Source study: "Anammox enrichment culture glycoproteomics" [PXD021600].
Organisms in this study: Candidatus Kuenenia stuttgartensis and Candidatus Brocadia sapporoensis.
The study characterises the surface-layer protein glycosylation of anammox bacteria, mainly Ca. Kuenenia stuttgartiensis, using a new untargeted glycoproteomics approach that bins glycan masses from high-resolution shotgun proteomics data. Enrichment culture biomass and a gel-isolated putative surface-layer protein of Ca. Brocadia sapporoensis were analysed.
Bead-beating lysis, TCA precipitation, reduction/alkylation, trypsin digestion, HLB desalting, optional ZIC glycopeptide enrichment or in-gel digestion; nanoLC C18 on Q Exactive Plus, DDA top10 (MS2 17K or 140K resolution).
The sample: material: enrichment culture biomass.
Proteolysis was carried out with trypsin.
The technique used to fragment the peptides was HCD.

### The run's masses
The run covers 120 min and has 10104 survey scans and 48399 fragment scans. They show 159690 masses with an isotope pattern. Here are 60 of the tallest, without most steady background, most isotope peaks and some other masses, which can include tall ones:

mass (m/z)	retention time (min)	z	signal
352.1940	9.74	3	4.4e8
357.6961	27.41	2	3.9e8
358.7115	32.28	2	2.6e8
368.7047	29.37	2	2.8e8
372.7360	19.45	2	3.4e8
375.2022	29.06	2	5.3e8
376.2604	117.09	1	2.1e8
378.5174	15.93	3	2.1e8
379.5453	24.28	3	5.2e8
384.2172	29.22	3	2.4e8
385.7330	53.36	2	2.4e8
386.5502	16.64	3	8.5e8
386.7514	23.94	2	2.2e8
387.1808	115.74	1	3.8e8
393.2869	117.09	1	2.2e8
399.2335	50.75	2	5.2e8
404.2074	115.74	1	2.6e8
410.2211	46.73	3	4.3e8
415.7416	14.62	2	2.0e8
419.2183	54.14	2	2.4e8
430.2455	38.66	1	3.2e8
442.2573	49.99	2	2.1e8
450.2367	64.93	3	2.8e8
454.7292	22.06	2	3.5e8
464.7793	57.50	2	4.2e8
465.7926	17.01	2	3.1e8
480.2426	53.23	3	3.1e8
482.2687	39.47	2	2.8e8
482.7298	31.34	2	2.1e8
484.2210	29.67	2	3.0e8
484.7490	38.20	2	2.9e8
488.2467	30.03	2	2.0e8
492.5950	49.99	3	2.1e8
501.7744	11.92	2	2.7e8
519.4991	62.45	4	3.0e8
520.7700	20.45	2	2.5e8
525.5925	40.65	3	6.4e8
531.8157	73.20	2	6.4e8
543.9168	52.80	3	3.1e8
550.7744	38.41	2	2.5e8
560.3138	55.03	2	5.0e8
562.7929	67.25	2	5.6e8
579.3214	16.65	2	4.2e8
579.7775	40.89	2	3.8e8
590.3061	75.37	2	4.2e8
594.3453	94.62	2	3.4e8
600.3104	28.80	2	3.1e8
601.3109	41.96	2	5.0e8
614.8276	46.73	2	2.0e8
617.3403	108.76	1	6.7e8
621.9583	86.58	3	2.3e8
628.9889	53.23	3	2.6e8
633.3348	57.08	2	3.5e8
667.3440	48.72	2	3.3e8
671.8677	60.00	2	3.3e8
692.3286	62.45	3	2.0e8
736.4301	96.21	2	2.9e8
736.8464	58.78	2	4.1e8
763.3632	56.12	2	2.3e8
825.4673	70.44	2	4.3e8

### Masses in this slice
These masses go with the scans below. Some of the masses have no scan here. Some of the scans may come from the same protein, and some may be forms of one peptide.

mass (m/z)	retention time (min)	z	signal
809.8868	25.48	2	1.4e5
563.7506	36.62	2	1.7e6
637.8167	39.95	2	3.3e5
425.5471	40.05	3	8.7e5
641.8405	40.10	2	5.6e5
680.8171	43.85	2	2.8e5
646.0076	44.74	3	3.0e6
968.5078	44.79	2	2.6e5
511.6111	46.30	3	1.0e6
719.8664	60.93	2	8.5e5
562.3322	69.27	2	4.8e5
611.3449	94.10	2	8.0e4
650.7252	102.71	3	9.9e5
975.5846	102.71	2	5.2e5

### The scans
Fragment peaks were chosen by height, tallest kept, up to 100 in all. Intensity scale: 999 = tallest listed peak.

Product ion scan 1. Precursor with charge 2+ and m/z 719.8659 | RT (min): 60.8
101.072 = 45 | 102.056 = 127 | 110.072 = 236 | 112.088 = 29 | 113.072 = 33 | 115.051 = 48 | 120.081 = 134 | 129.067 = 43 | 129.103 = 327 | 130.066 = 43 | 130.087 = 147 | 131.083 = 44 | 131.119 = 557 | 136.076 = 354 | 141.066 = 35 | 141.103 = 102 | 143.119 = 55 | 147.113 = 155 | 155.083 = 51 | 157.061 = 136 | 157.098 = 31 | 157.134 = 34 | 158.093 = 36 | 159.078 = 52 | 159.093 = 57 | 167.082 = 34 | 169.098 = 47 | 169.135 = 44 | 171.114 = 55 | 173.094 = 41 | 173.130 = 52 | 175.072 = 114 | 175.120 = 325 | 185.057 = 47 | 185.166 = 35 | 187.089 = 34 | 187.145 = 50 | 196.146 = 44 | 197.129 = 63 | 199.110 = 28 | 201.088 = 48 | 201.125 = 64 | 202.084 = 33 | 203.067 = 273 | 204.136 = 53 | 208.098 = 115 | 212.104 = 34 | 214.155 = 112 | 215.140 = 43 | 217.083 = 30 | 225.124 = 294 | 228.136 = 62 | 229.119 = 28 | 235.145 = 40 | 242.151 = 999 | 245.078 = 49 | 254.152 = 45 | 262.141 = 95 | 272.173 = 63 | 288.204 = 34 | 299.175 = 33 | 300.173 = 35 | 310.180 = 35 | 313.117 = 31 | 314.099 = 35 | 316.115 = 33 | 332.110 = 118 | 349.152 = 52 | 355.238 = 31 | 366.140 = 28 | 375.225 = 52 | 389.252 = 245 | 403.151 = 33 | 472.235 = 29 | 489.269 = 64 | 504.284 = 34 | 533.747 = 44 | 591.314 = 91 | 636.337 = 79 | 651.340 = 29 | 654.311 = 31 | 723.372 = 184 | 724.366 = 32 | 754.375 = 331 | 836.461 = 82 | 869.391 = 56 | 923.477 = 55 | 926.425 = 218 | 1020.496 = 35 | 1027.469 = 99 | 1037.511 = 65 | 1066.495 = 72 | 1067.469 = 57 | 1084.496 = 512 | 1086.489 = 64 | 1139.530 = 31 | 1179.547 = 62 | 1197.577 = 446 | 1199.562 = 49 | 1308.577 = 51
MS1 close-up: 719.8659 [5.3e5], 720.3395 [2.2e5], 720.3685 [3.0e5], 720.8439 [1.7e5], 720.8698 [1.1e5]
Top candidate: LQIGTGDYSDTIR [very high, 99%]
Identified fragments: 242.151 is b2+; 1084.496 is y10+; 1197.577 is y11+; 136.076 is Y immonium; 754.375 is y6+; 175.120 is y1+; 225.124 is b2-NH3+; 389.252 is y3+; 926.425 is y8+; 214.155 is a2+; 1027.469 is y9+; 591.314 is y5+; 1066.495 is y10-H2O+; 197.129 is TI-H2O internal; 1067.469 is y10-NH3+; 143.119 is IG-CO internal; 171.114 is IG internal; 159.078 is GT internal; 187.145 is TI-CO internal; 101.072 is Q immonium; 131.083 is GT-CO internal; 533.747 is y10-H2O++; 215.140 is TI internal; 158.093 is y1-NH3+; 141.066 is GT-H2O internal; 504.284 is y4+; 288.204 is y2+; 299.175 is QIG internal; 654.311 is y12-H2O++; 355.238 is b3+; 217.083 is DT internal; 112.088 is R-NH3 immonium
Likely also present: SDEANSLSFNLDK (2+, m/z 720.34): 147.113 is y1+; 203.067 is b2+; 262.141 is y2+; 332.110 is b3+; 375.225 is y3+; 403.151 is b4+; 489.269 is y4+; 636.337 is y5+; 723.372 is y6+; 836.461 is y7+

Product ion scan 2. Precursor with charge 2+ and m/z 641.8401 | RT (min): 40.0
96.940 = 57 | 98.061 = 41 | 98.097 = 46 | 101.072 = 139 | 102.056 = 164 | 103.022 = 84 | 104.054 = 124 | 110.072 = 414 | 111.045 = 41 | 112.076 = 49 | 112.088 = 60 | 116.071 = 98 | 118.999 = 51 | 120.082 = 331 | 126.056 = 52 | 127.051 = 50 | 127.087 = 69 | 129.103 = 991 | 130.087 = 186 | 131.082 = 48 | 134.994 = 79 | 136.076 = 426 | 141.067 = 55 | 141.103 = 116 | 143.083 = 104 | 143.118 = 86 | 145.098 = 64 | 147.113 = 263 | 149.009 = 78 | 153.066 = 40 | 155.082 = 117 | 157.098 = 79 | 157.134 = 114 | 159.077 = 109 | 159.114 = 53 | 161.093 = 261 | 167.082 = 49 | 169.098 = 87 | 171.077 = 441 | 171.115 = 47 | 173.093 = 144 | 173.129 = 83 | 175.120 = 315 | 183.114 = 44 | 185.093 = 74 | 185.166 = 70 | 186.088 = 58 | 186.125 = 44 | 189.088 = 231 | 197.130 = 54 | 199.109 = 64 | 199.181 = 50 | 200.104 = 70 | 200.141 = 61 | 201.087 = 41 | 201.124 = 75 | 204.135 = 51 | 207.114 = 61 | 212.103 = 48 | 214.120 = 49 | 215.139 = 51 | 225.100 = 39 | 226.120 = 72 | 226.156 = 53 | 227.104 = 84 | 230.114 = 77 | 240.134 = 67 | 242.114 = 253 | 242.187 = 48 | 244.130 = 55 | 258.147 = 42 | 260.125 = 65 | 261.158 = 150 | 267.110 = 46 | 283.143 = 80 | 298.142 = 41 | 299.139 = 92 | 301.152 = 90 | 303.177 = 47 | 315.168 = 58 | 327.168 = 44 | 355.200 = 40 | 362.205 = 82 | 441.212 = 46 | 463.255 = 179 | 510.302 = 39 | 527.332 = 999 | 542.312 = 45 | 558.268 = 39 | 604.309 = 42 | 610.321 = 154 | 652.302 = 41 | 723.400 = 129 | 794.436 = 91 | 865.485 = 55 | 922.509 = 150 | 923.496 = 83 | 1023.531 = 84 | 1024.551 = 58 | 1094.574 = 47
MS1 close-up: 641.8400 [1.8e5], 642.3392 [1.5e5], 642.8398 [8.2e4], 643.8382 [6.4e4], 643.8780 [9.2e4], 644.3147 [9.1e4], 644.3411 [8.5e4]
Top candidate: TSATGAALFTTNK [very high, 99%]
Identified fragments: 129.103 is y1-H2O+; 171.077 is b2-H2O+; 120.082 is F immonium; 147.113 is y1+; 161.093 is a2+; 242.114 is b3-H2O+; 189.088 is b2+; 130.087 is y1-NH3+; 463.255 is y4+; 610.321 is y5+; 261.158 is y2+; 922.509 is y9+; 723.400 is y6+; 794.436 is y7+; 301.152 is ATGA internal; 1023.531 is y10+; 362.205 is y3+; 230.114 is ATG internal; 200.104 is GAA internal; 260.125 is b3+; 244.130 is y2-NH3+; 865.485 is y8+; 212.103 is ATG-H2O internal; 1094.574 is y11+

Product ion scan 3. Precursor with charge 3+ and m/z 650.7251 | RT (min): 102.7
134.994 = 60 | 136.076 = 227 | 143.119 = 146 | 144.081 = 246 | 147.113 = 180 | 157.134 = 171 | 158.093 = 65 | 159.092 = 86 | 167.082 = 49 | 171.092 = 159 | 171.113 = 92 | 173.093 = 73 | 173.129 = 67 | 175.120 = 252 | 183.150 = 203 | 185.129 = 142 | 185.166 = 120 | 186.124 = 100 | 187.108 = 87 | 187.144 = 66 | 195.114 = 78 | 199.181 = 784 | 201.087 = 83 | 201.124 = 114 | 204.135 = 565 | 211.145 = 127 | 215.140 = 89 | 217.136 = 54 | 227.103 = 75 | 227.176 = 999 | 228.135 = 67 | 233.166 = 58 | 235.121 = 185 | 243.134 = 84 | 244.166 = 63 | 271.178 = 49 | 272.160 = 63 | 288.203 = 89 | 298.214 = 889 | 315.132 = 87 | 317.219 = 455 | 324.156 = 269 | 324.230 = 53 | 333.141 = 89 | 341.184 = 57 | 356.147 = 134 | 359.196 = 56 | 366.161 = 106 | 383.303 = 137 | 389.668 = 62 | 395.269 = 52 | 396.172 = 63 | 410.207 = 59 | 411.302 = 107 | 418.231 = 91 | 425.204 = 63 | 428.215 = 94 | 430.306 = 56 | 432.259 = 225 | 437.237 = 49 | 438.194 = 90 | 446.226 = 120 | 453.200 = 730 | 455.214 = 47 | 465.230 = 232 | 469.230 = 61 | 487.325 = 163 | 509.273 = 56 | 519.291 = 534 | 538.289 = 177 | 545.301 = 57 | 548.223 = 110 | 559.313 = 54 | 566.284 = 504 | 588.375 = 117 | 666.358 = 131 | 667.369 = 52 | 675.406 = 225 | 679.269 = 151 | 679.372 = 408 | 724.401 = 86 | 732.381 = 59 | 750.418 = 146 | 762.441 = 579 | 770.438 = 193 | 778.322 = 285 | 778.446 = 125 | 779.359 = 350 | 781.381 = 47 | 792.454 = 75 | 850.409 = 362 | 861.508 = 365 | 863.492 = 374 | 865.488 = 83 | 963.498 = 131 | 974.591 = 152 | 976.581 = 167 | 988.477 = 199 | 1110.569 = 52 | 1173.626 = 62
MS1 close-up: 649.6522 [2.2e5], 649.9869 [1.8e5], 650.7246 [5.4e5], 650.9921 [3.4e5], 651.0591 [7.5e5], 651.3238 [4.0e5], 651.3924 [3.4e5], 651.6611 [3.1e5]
Top candidate: LLAIPPEEILVSSTGIIGK [very high, 99%]
Identified fragments: 227.176 is b2+; 298.214 is b3+; 199.181 is a2+; 453.200 is PPEE internal; 762.441 is y8+; 204.135 is y2+; 566.284 is PPEEI internal; 317.219 is y3+; 679.372 is PPEEIL internal; 863.492 is b8+; 861.508 is y9+; 324.156 is PPE internal; 675.406 is y7+; 770.438 is y15++; 147.113 is y1+; 976.581 is b9+; 487.325 is y5+; 974.591 is y10+; 383.303 is a4+; 356.147 is PEE internal; 588.375 is y6+; 411.302 is b4+; 186.124 is y2-H2O+; 333.141 is SSTG internal; 187.108 is y2-NH3+; 272.160 is TGI internal; 244.166 is y5++; 469.230 is PEEI internal; 430.306 is y4+; 359.196 is STGI internal; 395.269 is LAIP internal

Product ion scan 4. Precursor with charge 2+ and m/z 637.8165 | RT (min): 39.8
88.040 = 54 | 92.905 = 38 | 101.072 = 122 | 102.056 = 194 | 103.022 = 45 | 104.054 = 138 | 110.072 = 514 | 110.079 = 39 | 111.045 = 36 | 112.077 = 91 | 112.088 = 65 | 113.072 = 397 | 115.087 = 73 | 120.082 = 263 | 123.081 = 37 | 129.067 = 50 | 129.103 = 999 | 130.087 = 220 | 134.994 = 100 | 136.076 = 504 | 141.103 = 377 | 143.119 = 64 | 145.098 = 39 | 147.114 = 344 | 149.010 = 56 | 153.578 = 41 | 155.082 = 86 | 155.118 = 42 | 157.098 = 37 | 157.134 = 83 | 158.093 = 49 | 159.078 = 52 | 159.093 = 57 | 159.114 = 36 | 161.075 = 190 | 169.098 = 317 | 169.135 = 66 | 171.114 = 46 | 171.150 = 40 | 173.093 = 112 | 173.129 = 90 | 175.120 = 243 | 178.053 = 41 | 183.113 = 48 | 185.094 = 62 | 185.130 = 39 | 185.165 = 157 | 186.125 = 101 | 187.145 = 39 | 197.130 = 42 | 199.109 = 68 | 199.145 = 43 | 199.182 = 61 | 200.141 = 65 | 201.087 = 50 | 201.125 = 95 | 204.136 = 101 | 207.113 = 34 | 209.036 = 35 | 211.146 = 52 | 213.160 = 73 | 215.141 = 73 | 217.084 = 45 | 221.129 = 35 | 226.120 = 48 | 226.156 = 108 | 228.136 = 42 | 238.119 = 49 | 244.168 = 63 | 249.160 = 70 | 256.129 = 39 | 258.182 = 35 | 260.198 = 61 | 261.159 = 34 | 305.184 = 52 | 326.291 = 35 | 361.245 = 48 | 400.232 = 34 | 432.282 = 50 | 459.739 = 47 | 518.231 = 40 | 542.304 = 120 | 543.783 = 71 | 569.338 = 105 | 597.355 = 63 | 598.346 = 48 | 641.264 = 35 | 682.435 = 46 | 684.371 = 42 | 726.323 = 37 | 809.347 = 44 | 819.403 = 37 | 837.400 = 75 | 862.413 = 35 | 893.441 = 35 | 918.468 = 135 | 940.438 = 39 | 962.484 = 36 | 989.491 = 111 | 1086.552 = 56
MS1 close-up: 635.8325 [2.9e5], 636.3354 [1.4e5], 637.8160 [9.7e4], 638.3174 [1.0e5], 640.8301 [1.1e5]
Top candidate: GMPASFDHATLK [very high, 99%]
Identified fragments: 129.103 is y1-H2O+; 110.072 is H immonium; 147.114 is y1+; 120.082 is F immonium; 130.087 is y1-NH3+; 161.075 is a2+; 104.054 is M immonium; 918.468 is y8+; 989.491 is y9+; 569.338 is y5+; 543.783 is y10++; 260.198 is y2+; 1086.552 is y10+; 88.040 is D immonium; 432.282 is y4+; 238.119 is PAS-H2O internal; 361.245 is y3+; 459.739 is y8++; 684.371 is y6+; 256.129 is PAS internal

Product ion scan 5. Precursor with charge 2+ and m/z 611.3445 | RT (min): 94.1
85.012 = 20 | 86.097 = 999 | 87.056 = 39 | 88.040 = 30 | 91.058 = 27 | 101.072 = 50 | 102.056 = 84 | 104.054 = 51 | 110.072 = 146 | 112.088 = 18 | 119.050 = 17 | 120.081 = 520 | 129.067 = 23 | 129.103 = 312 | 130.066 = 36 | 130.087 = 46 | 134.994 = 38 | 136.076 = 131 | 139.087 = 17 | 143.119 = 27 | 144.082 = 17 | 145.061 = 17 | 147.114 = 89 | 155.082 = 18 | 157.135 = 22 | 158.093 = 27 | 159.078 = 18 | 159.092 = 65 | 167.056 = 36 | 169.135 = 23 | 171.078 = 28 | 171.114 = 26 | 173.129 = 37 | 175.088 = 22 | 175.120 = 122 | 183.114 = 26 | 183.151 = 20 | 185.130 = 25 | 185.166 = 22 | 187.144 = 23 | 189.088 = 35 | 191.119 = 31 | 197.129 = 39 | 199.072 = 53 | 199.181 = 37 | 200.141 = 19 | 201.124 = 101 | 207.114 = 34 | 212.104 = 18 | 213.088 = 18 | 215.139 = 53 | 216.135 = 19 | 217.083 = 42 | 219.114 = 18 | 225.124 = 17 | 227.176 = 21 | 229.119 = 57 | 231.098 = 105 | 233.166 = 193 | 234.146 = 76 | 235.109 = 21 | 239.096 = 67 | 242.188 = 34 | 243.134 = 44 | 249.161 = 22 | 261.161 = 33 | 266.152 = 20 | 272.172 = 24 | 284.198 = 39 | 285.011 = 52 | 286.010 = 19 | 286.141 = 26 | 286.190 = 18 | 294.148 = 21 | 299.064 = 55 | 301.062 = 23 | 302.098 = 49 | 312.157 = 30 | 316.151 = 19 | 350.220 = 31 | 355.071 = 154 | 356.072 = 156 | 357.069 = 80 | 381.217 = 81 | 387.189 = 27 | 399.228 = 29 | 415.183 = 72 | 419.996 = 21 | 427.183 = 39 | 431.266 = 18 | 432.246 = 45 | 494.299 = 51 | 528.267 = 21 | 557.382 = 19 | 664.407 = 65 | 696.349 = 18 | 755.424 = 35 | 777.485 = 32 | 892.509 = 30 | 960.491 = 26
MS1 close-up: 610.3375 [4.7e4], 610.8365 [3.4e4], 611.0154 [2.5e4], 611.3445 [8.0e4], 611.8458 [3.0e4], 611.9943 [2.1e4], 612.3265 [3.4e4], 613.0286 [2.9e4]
Top candidate: ESLDLGIIFSK [very high, 99%]
Identified fragments: 86.097 is L/I immonium; 120.081 is F immonium; 129.103 is y1-H2O+; 147.114 is y1+; 102.056 is a1+; 381.217 is y3+; 234.146 is y2+; 664.407 is y6+; 199.072 is b2-H2O+; 494.299 is y4+; 130.087 is y1-NH3+; 217.083 is b2+; 284.198 is LGI internal; 427.183 is b4-H2O+; 189.088 is a2+; 777.485 is y7+; 88.040 is D immonium; 312.157 is b3-H2O+; 892.509 is y8+; 399.228 is LDLG internal; 286.141 is DLG internal; 316.151 is SLD internal; 216.135 is y2-H2O+; 431.266 is GIIF internal

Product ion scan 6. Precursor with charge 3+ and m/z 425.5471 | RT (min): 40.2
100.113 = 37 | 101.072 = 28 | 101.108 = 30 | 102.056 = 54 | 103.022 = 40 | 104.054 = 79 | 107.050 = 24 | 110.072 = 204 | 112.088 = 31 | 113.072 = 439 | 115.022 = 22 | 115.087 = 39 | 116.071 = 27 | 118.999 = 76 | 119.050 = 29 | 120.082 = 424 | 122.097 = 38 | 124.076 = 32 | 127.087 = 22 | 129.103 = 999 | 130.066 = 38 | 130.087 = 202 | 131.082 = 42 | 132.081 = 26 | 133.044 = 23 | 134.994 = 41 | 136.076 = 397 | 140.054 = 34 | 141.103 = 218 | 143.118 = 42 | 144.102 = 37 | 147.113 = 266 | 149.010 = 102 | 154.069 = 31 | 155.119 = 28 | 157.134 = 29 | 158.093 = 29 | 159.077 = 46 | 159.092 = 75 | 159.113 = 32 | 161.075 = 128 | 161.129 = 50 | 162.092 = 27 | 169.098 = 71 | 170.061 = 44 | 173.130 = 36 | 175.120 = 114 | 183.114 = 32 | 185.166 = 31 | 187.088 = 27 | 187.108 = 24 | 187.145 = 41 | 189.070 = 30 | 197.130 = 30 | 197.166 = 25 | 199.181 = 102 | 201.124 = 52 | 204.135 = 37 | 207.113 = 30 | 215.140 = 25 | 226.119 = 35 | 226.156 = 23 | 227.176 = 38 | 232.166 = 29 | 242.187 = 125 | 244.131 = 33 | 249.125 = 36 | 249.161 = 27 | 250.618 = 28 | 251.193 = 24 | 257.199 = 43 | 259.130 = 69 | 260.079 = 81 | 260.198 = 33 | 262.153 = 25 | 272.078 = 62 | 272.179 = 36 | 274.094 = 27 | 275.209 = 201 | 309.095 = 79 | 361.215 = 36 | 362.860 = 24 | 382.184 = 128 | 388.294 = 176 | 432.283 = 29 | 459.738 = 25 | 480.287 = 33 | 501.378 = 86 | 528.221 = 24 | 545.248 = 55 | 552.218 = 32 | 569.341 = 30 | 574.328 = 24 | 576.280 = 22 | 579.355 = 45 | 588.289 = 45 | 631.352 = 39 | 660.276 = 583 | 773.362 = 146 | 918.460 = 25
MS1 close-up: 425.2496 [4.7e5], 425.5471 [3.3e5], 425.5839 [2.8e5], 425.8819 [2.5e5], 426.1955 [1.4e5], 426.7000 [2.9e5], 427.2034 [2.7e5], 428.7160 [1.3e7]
Same neutral mass as scan 4, in a different charge state and at about the same time. The peaks in common include that scan's y1+, y2+, y4+, y5+ and y8++.
Top candidate: GMPASFDHATLK [very high, 99%]
Identified fragments: 129.103 is y1-H2O+; 120.082 is F immonium; 147.113 is y1+; 110.072 is H immonium; 130.087 is y1-NH3+; 161.075 is a2+; 242.187 is y2-H2O+; 104.054 is M immonium; 260.198 is y2+; 189.070 is b2+; 101.108 is K immonium; 569.341 is y5+; 432.283 is y4+; 459.738 is y8++; 362.860 is y10+++

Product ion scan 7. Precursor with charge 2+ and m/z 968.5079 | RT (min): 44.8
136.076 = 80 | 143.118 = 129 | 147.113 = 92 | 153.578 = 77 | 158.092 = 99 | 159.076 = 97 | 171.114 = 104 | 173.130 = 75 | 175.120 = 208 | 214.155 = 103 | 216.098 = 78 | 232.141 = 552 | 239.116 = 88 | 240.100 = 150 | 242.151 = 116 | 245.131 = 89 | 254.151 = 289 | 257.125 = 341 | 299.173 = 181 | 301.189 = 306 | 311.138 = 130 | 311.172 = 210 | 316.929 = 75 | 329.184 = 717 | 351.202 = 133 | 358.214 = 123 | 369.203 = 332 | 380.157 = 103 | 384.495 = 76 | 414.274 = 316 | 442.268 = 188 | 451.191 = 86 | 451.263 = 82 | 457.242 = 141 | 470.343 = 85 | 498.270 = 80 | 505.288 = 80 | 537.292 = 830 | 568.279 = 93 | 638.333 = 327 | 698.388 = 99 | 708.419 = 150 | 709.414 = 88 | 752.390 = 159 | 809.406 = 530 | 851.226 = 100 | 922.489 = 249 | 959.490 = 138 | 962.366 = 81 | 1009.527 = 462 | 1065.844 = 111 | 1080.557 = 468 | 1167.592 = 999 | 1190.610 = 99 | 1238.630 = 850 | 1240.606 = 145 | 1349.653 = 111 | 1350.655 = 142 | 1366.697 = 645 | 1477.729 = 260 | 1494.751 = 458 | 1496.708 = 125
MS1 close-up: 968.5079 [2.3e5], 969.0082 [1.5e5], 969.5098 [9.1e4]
Top candidate: ISAGIQQASASLGNTPAHGR [very high, 99%]
Identified fragments: 1167.592 is y12+; 1238.630 is y13+; 537.292 is y5+; 329.184 is b4+; 1366.697 is y14+; 232.141 is y2+; 809.406 is y8+; 1080.557 is y11+; 1009.527 is y10+; 1494.751 is y15+; 257.125 is QQ internal; 369.203 is y3+; 638.333 is y6+; 414.274 is a5+; 301.189 is a4+; 254.151 is b3-H2O+; 1477.729 is y15-NH3+; 922.489 is y9+; 311.172 is b4-H2O+; 175.120 is y1+; 442.268 is b5+; 299.173 is GIQ internal; 752.390 is y7+; 1350.655 is y14-NH3+ isotope; 143.118 is GI-CO internal; 242.151 is IQ internal; 1349.653 is y14-NH3+; 171.114 is GI internal; 214.155 is IQ-CO internal; 698.388 is b7+; 158.092 is y1-NH3+; 159.076 is SA internal; 216.098 is NT internal; 173.130 is a2+

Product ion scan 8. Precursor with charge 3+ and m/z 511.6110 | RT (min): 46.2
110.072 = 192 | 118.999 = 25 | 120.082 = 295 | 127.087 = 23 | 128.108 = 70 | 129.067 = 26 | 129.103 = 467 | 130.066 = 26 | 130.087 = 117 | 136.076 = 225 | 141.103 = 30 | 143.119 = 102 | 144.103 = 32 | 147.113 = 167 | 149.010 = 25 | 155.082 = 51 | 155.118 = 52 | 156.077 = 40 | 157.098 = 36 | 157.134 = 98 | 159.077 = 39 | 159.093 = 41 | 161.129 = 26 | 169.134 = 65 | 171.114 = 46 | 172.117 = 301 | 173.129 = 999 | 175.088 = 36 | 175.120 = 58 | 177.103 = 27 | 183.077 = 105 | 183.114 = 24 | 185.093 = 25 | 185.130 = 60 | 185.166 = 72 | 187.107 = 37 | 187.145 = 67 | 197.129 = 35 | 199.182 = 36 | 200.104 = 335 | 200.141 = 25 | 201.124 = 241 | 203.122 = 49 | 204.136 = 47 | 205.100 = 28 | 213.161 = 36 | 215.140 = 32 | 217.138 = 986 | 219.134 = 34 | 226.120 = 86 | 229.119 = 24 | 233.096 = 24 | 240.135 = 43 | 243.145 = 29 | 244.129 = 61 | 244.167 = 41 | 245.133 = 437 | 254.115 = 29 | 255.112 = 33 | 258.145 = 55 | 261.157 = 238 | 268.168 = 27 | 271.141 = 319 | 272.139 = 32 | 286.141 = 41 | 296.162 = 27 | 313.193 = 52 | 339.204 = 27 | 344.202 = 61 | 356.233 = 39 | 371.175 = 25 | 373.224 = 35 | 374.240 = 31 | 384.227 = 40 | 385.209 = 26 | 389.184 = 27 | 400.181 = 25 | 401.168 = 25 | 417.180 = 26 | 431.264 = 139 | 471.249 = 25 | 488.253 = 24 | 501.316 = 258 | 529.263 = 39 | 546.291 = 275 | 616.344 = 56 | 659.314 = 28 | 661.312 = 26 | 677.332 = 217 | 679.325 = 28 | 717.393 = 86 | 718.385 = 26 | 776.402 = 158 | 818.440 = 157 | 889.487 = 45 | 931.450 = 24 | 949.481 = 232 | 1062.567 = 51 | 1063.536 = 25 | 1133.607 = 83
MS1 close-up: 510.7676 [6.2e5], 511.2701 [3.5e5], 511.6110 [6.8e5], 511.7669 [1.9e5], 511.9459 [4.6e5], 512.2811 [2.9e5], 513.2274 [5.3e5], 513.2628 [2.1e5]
Top candidate: SIAQAIMTTDTRPK [very high, 99%]
Identified fragments: 173.129 is a2+; 129.103 is y1-H2O+; 271.141 is AQA internal; 501.316 is y4+; 201.124 is b2+; 949.481 is y8+; 147.113 is y1+; 818.440 is y7+; 130.087 is y1-NH3+; 717.393 is y6+; 1133.607 is y10+; 616.344 is y5+; 1062.567 is y9+; 244.167 is y2+; 384.227 is IAQA internal; 183.114 is b2-H2O+

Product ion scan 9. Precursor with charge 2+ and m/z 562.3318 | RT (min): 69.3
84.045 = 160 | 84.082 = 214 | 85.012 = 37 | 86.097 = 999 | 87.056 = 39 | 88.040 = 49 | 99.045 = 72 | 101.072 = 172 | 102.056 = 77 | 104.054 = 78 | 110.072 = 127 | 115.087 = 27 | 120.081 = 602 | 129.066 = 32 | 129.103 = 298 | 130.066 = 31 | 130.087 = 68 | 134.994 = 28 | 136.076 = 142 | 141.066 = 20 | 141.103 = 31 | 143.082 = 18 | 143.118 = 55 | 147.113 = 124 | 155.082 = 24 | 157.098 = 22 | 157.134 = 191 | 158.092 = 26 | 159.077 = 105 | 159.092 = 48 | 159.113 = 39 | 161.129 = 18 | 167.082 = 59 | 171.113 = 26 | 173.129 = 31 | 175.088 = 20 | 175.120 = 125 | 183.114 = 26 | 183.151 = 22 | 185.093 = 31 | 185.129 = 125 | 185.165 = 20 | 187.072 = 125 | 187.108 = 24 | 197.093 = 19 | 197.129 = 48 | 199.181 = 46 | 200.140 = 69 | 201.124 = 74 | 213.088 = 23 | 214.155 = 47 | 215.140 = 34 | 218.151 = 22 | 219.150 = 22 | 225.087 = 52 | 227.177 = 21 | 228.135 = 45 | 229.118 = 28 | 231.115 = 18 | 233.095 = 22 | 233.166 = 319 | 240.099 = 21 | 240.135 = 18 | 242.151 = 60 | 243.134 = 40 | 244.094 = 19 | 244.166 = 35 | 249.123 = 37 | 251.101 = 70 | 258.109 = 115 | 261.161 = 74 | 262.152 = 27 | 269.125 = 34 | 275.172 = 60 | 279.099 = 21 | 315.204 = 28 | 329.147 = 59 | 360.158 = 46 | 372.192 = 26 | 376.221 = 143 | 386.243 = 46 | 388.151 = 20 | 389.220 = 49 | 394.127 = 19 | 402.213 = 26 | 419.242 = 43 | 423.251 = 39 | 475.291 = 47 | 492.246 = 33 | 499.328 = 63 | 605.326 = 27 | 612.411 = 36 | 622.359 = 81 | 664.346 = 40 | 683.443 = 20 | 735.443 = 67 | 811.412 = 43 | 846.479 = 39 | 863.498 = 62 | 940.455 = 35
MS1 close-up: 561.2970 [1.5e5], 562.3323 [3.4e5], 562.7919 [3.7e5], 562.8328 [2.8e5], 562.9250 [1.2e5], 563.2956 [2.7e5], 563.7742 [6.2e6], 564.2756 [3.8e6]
Top candidate: FIQIFVTGAK [very high, 99%]
Identified fragments: 86.097 is L/I immonium; 120.081 is F immonium; 233.166 is a2+; 129.103 is y1-H2O+; 84.082 is K-NH3 immonium; 101.072 is Q immonium; 84.045 is Q-NH3 immonium; 376.221 is y4+; 147.113 is y1+; 159.077 is TG internal; 622.359 is y6+; 261.161 is b2+; 201.124 is y2-NH3+; 200.140 is y2-H2O+; 130.087 is y1-NH3+; 735.443 is y7+; 863.498 is y8+; 275.172 is y3+; 242.151 is IQ internal; 389.220 is b3+; 214.155 is IQ-CO internal; 475.291 is y5+; 423.251 is y8-H2O++; 846.479 is y8-NH3+; 129.066 is GA internal; 605.326 is y6-NH3+; 372.192 is b3-NH3+; 218.151 is y2+; 141.066 is TG-H2O internal

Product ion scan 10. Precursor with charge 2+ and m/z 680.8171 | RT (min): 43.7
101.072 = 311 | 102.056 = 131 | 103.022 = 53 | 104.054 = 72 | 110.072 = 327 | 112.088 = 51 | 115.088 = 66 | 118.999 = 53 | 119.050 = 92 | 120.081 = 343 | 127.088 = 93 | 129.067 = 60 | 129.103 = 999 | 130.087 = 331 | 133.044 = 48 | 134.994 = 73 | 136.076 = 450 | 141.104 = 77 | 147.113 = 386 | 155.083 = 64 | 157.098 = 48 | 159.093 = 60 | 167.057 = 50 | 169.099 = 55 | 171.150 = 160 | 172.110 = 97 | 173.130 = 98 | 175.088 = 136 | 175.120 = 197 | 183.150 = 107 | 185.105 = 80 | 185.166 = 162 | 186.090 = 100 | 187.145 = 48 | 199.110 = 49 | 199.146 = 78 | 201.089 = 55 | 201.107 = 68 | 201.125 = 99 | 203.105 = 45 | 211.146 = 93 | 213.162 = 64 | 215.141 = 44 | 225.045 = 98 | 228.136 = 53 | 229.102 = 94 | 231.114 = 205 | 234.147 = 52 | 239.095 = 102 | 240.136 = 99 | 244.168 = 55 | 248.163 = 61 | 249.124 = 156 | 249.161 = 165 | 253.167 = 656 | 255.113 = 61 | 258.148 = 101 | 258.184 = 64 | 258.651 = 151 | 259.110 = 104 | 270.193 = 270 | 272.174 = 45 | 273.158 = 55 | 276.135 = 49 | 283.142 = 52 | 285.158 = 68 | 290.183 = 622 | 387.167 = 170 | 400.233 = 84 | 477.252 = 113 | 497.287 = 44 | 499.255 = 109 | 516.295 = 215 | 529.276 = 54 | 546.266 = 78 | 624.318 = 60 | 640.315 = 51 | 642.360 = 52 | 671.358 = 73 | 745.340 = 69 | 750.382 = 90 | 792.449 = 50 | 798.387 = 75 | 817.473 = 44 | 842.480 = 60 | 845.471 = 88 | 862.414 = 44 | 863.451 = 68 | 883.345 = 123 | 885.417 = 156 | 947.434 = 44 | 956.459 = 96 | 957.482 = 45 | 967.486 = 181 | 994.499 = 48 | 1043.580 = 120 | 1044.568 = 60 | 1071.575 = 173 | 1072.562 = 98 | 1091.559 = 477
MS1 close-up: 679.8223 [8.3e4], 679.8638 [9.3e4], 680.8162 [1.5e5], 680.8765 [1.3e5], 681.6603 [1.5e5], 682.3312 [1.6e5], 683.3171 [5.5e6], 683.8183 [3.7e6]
Top candidate: EFQASGTYC[Carbamidomethyl]GIK [very high, 99%]
Identified fragments: 129.103 is y1-H2O+; 136.076 is Y immonium; 147.113 is y1+; 120.081 is F immonium; 130.087 is y1-NH3+; 101.072 is Q immonium; 387.167 is b3-H2O+; 885.417 is y8+; 249.124 is a2+; 102.056 is a1+; 477.252 is y4+; 259.110 is b2-H2O+; 956.459 is y9+; 798.387 is y7+; 640.315 is y5+; 133.044 is C(cam) immonium

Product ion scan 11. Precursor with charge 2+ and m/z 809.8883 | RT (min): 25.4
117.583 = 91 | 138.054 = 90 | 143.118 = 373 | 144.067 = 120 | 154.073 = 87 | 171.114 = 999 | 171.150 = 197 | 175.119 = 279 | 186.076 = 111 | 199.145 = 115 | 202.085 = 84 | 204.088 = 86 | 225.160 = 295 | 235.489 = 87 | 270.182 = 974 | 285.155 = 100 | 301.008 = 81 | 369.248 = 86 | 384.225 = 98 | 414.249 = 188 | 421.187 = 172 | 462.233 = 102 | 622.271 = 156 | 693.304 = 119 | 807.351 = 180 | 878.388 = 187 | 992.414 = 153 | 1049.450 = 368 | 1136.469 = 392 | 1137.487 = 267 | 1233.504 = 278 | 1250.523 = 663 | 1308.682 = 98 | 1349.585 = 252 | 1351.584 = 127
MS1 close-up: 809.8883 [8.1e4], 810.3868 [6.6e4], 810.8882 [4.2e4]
Top candidate: AVVVNSGNANAC[Carbamidomethyl]TGER [very high, 99%]
Identified fragments: 171.114 is b2+; 270.182 is b3+; 1250.523 is y12+; 1136.469 is y11+; 143.118 is a2+; 1049.450 is y10+; 175.119 is y1+; 1233.504 is y12-NH3+; 1349.585 is y13+; 171.150 is VV-CO internal; 878.388 is y8+; 807.351 is y7+; 622.271 is y5+; 992.414 is y9+; 693.304 is y6+; 199.145 is VV internal; 462.233 is y4+; 369.248 is b4+; 202.085 is NS internal

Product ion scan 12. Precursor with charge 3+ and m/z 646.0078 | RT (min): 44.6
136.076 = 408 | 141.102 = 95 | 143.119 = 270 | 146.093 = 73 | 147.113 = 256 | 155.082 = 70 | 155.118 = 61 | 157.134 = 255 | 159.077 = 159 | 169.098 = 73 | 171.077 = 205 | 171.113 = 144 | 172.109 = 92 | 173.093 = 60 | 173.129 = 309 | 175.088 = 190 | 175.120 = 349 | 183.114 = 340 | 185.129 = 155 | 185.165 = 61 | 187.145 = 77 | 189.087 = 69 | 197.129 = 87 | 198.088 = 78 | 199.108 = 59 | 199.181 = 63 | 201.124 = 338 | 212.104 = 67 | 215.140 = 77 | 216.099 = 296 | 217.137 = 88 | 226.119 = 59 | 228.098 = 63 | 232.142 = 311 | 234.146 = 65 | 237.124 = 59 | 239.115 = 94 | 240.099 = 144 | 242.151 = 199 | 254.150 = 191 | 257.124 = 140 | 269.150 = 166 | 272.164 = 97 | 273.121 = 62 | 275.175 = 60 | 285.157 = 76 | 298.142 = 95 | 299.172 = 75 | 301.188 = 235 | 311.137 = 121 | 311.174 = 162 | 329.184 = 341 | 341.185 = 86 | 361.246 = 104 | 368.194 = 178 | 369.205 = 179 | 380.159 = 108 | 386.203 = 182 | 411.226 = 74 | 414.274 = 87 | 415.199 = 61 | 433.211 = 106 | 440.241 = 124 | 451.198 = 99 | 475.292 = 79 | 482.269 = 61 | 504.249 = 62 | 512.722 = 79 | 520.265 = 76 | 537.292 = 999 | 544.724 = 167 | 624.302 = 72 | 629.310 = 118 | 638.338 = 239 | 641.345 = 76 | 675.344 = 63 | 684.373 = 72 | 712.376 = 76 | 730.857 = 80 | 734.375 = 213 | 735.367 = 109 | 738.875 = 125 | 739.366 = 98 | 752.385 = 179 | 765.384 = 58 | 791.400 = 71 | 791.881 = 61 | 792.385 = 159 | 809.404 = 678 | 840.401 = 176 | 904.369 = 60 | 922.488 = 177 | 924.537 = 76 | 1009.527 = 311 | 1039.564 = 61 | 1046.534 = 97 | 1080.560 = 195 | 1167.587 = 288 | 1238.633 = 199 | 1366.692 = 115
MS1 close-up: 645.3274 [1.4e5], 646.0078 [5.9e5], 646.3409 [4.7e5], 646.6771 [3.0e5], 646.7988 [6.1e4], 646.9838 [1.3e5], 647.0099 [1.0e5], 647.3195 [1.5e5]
The same neutral mass as scan 7, in a different charge state and at about the same time. Shared peaks include scan 7's y7+, y8+, y9+, y10+, y11+, y12+, y13+ and y14+.
Top candidate: ISAGIQQASASLGNTPAHGR [very high, 99%]
Identified fragments: 537.292 is y5+; 809.404 is y8+; 175.120 is y1+; 329.184 is b4+; 183.114 is b2-H2O+; 201.124 is b2+; 1009.527 is y10+; 232.142 is y2+; 173.129 is a2+; 216.099 is NT internal; 1167.587 is y12+; 143.119 is GI-CO internal; 638.338 is y6+; 301.188 is a4+; 734.375 is y7-H2O+; 242.151 is IQ internal; 1238.633 is y13+; 1080.560 is y11+; 254.150 is b3-H2O+; 386.203 is LGNT internal; 369.205 is y3+; 752.385 is y7+; 922.488 is y9+; 269.150 is y5++; 311.174 is b4-H2O+; 792.385 is y8-NH3+; 159.077 is SA internal; 171.113 is GI internal; 257.124 is QQ internal; 738.875 is y15-H2O++; 440.241 is y4+; 1366.692 is y14+; 739.366 is y15-NH3++; 272.164 is b3+; 141.102 is PA-CO internal; 198.088 is NT-H2O internal; 520.265 is y5-NH3+; 285.157 is LGN internal; 299.172 is GIQ internal; 169.098 is PA internal; 791.400 is y8-H2O+; 273.121 is GNT internal; 415.199 is QQAS internal; 199.108 is TP internal

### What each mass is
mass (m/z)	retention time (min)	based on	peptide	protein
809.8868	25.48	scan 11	AVVVNSGNANAC[Carbamidomethyl]TGER	argJ
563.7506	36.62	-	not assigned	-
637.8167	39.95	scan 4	GMPASFDHATLK	argJ
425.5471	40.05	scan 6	GMPASFDHATLK	argJ
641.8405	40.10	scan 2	TSATGAALFTTNK	argJ
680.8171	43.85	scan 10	EFQASGTYC[Carbamidomethyl]GIK	argJ
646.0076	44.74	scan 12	ISAGIQQASASLGNTPAHGR	argJ
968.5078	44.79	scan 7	ISAGIQQASASLGNTPAHGR	argJ
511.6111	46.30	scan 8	SIAQAIMTTDTRPK	argJ
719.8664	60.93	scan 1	LQIGTGDYSDTIR	argJ
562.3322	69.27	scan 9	FIQIFVTGAK	argJ
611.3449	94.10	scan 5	ESLDLGIIFSK	argJ
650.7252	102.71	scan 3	LLAIPPEEILVSSTGIIGK	argJ
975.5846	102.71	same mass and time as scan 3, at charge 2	LLAIPPEEILVSSTGIIGK	argJ

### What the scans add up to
- Scans 1, 2, 3, 4, 5, 6, 7, 8, 9, 10, 11 and 12: 10 peptides of Arginine biosynthesis bifunctional protein ArgJ (argJ, Q1PZS8, Kuenenia stuttgartiensis). These scans cover residues 22-33, 37-60, 80-95, 110-128, 135-168, 289-298, 359-370 and 382-394 of its 411 residues.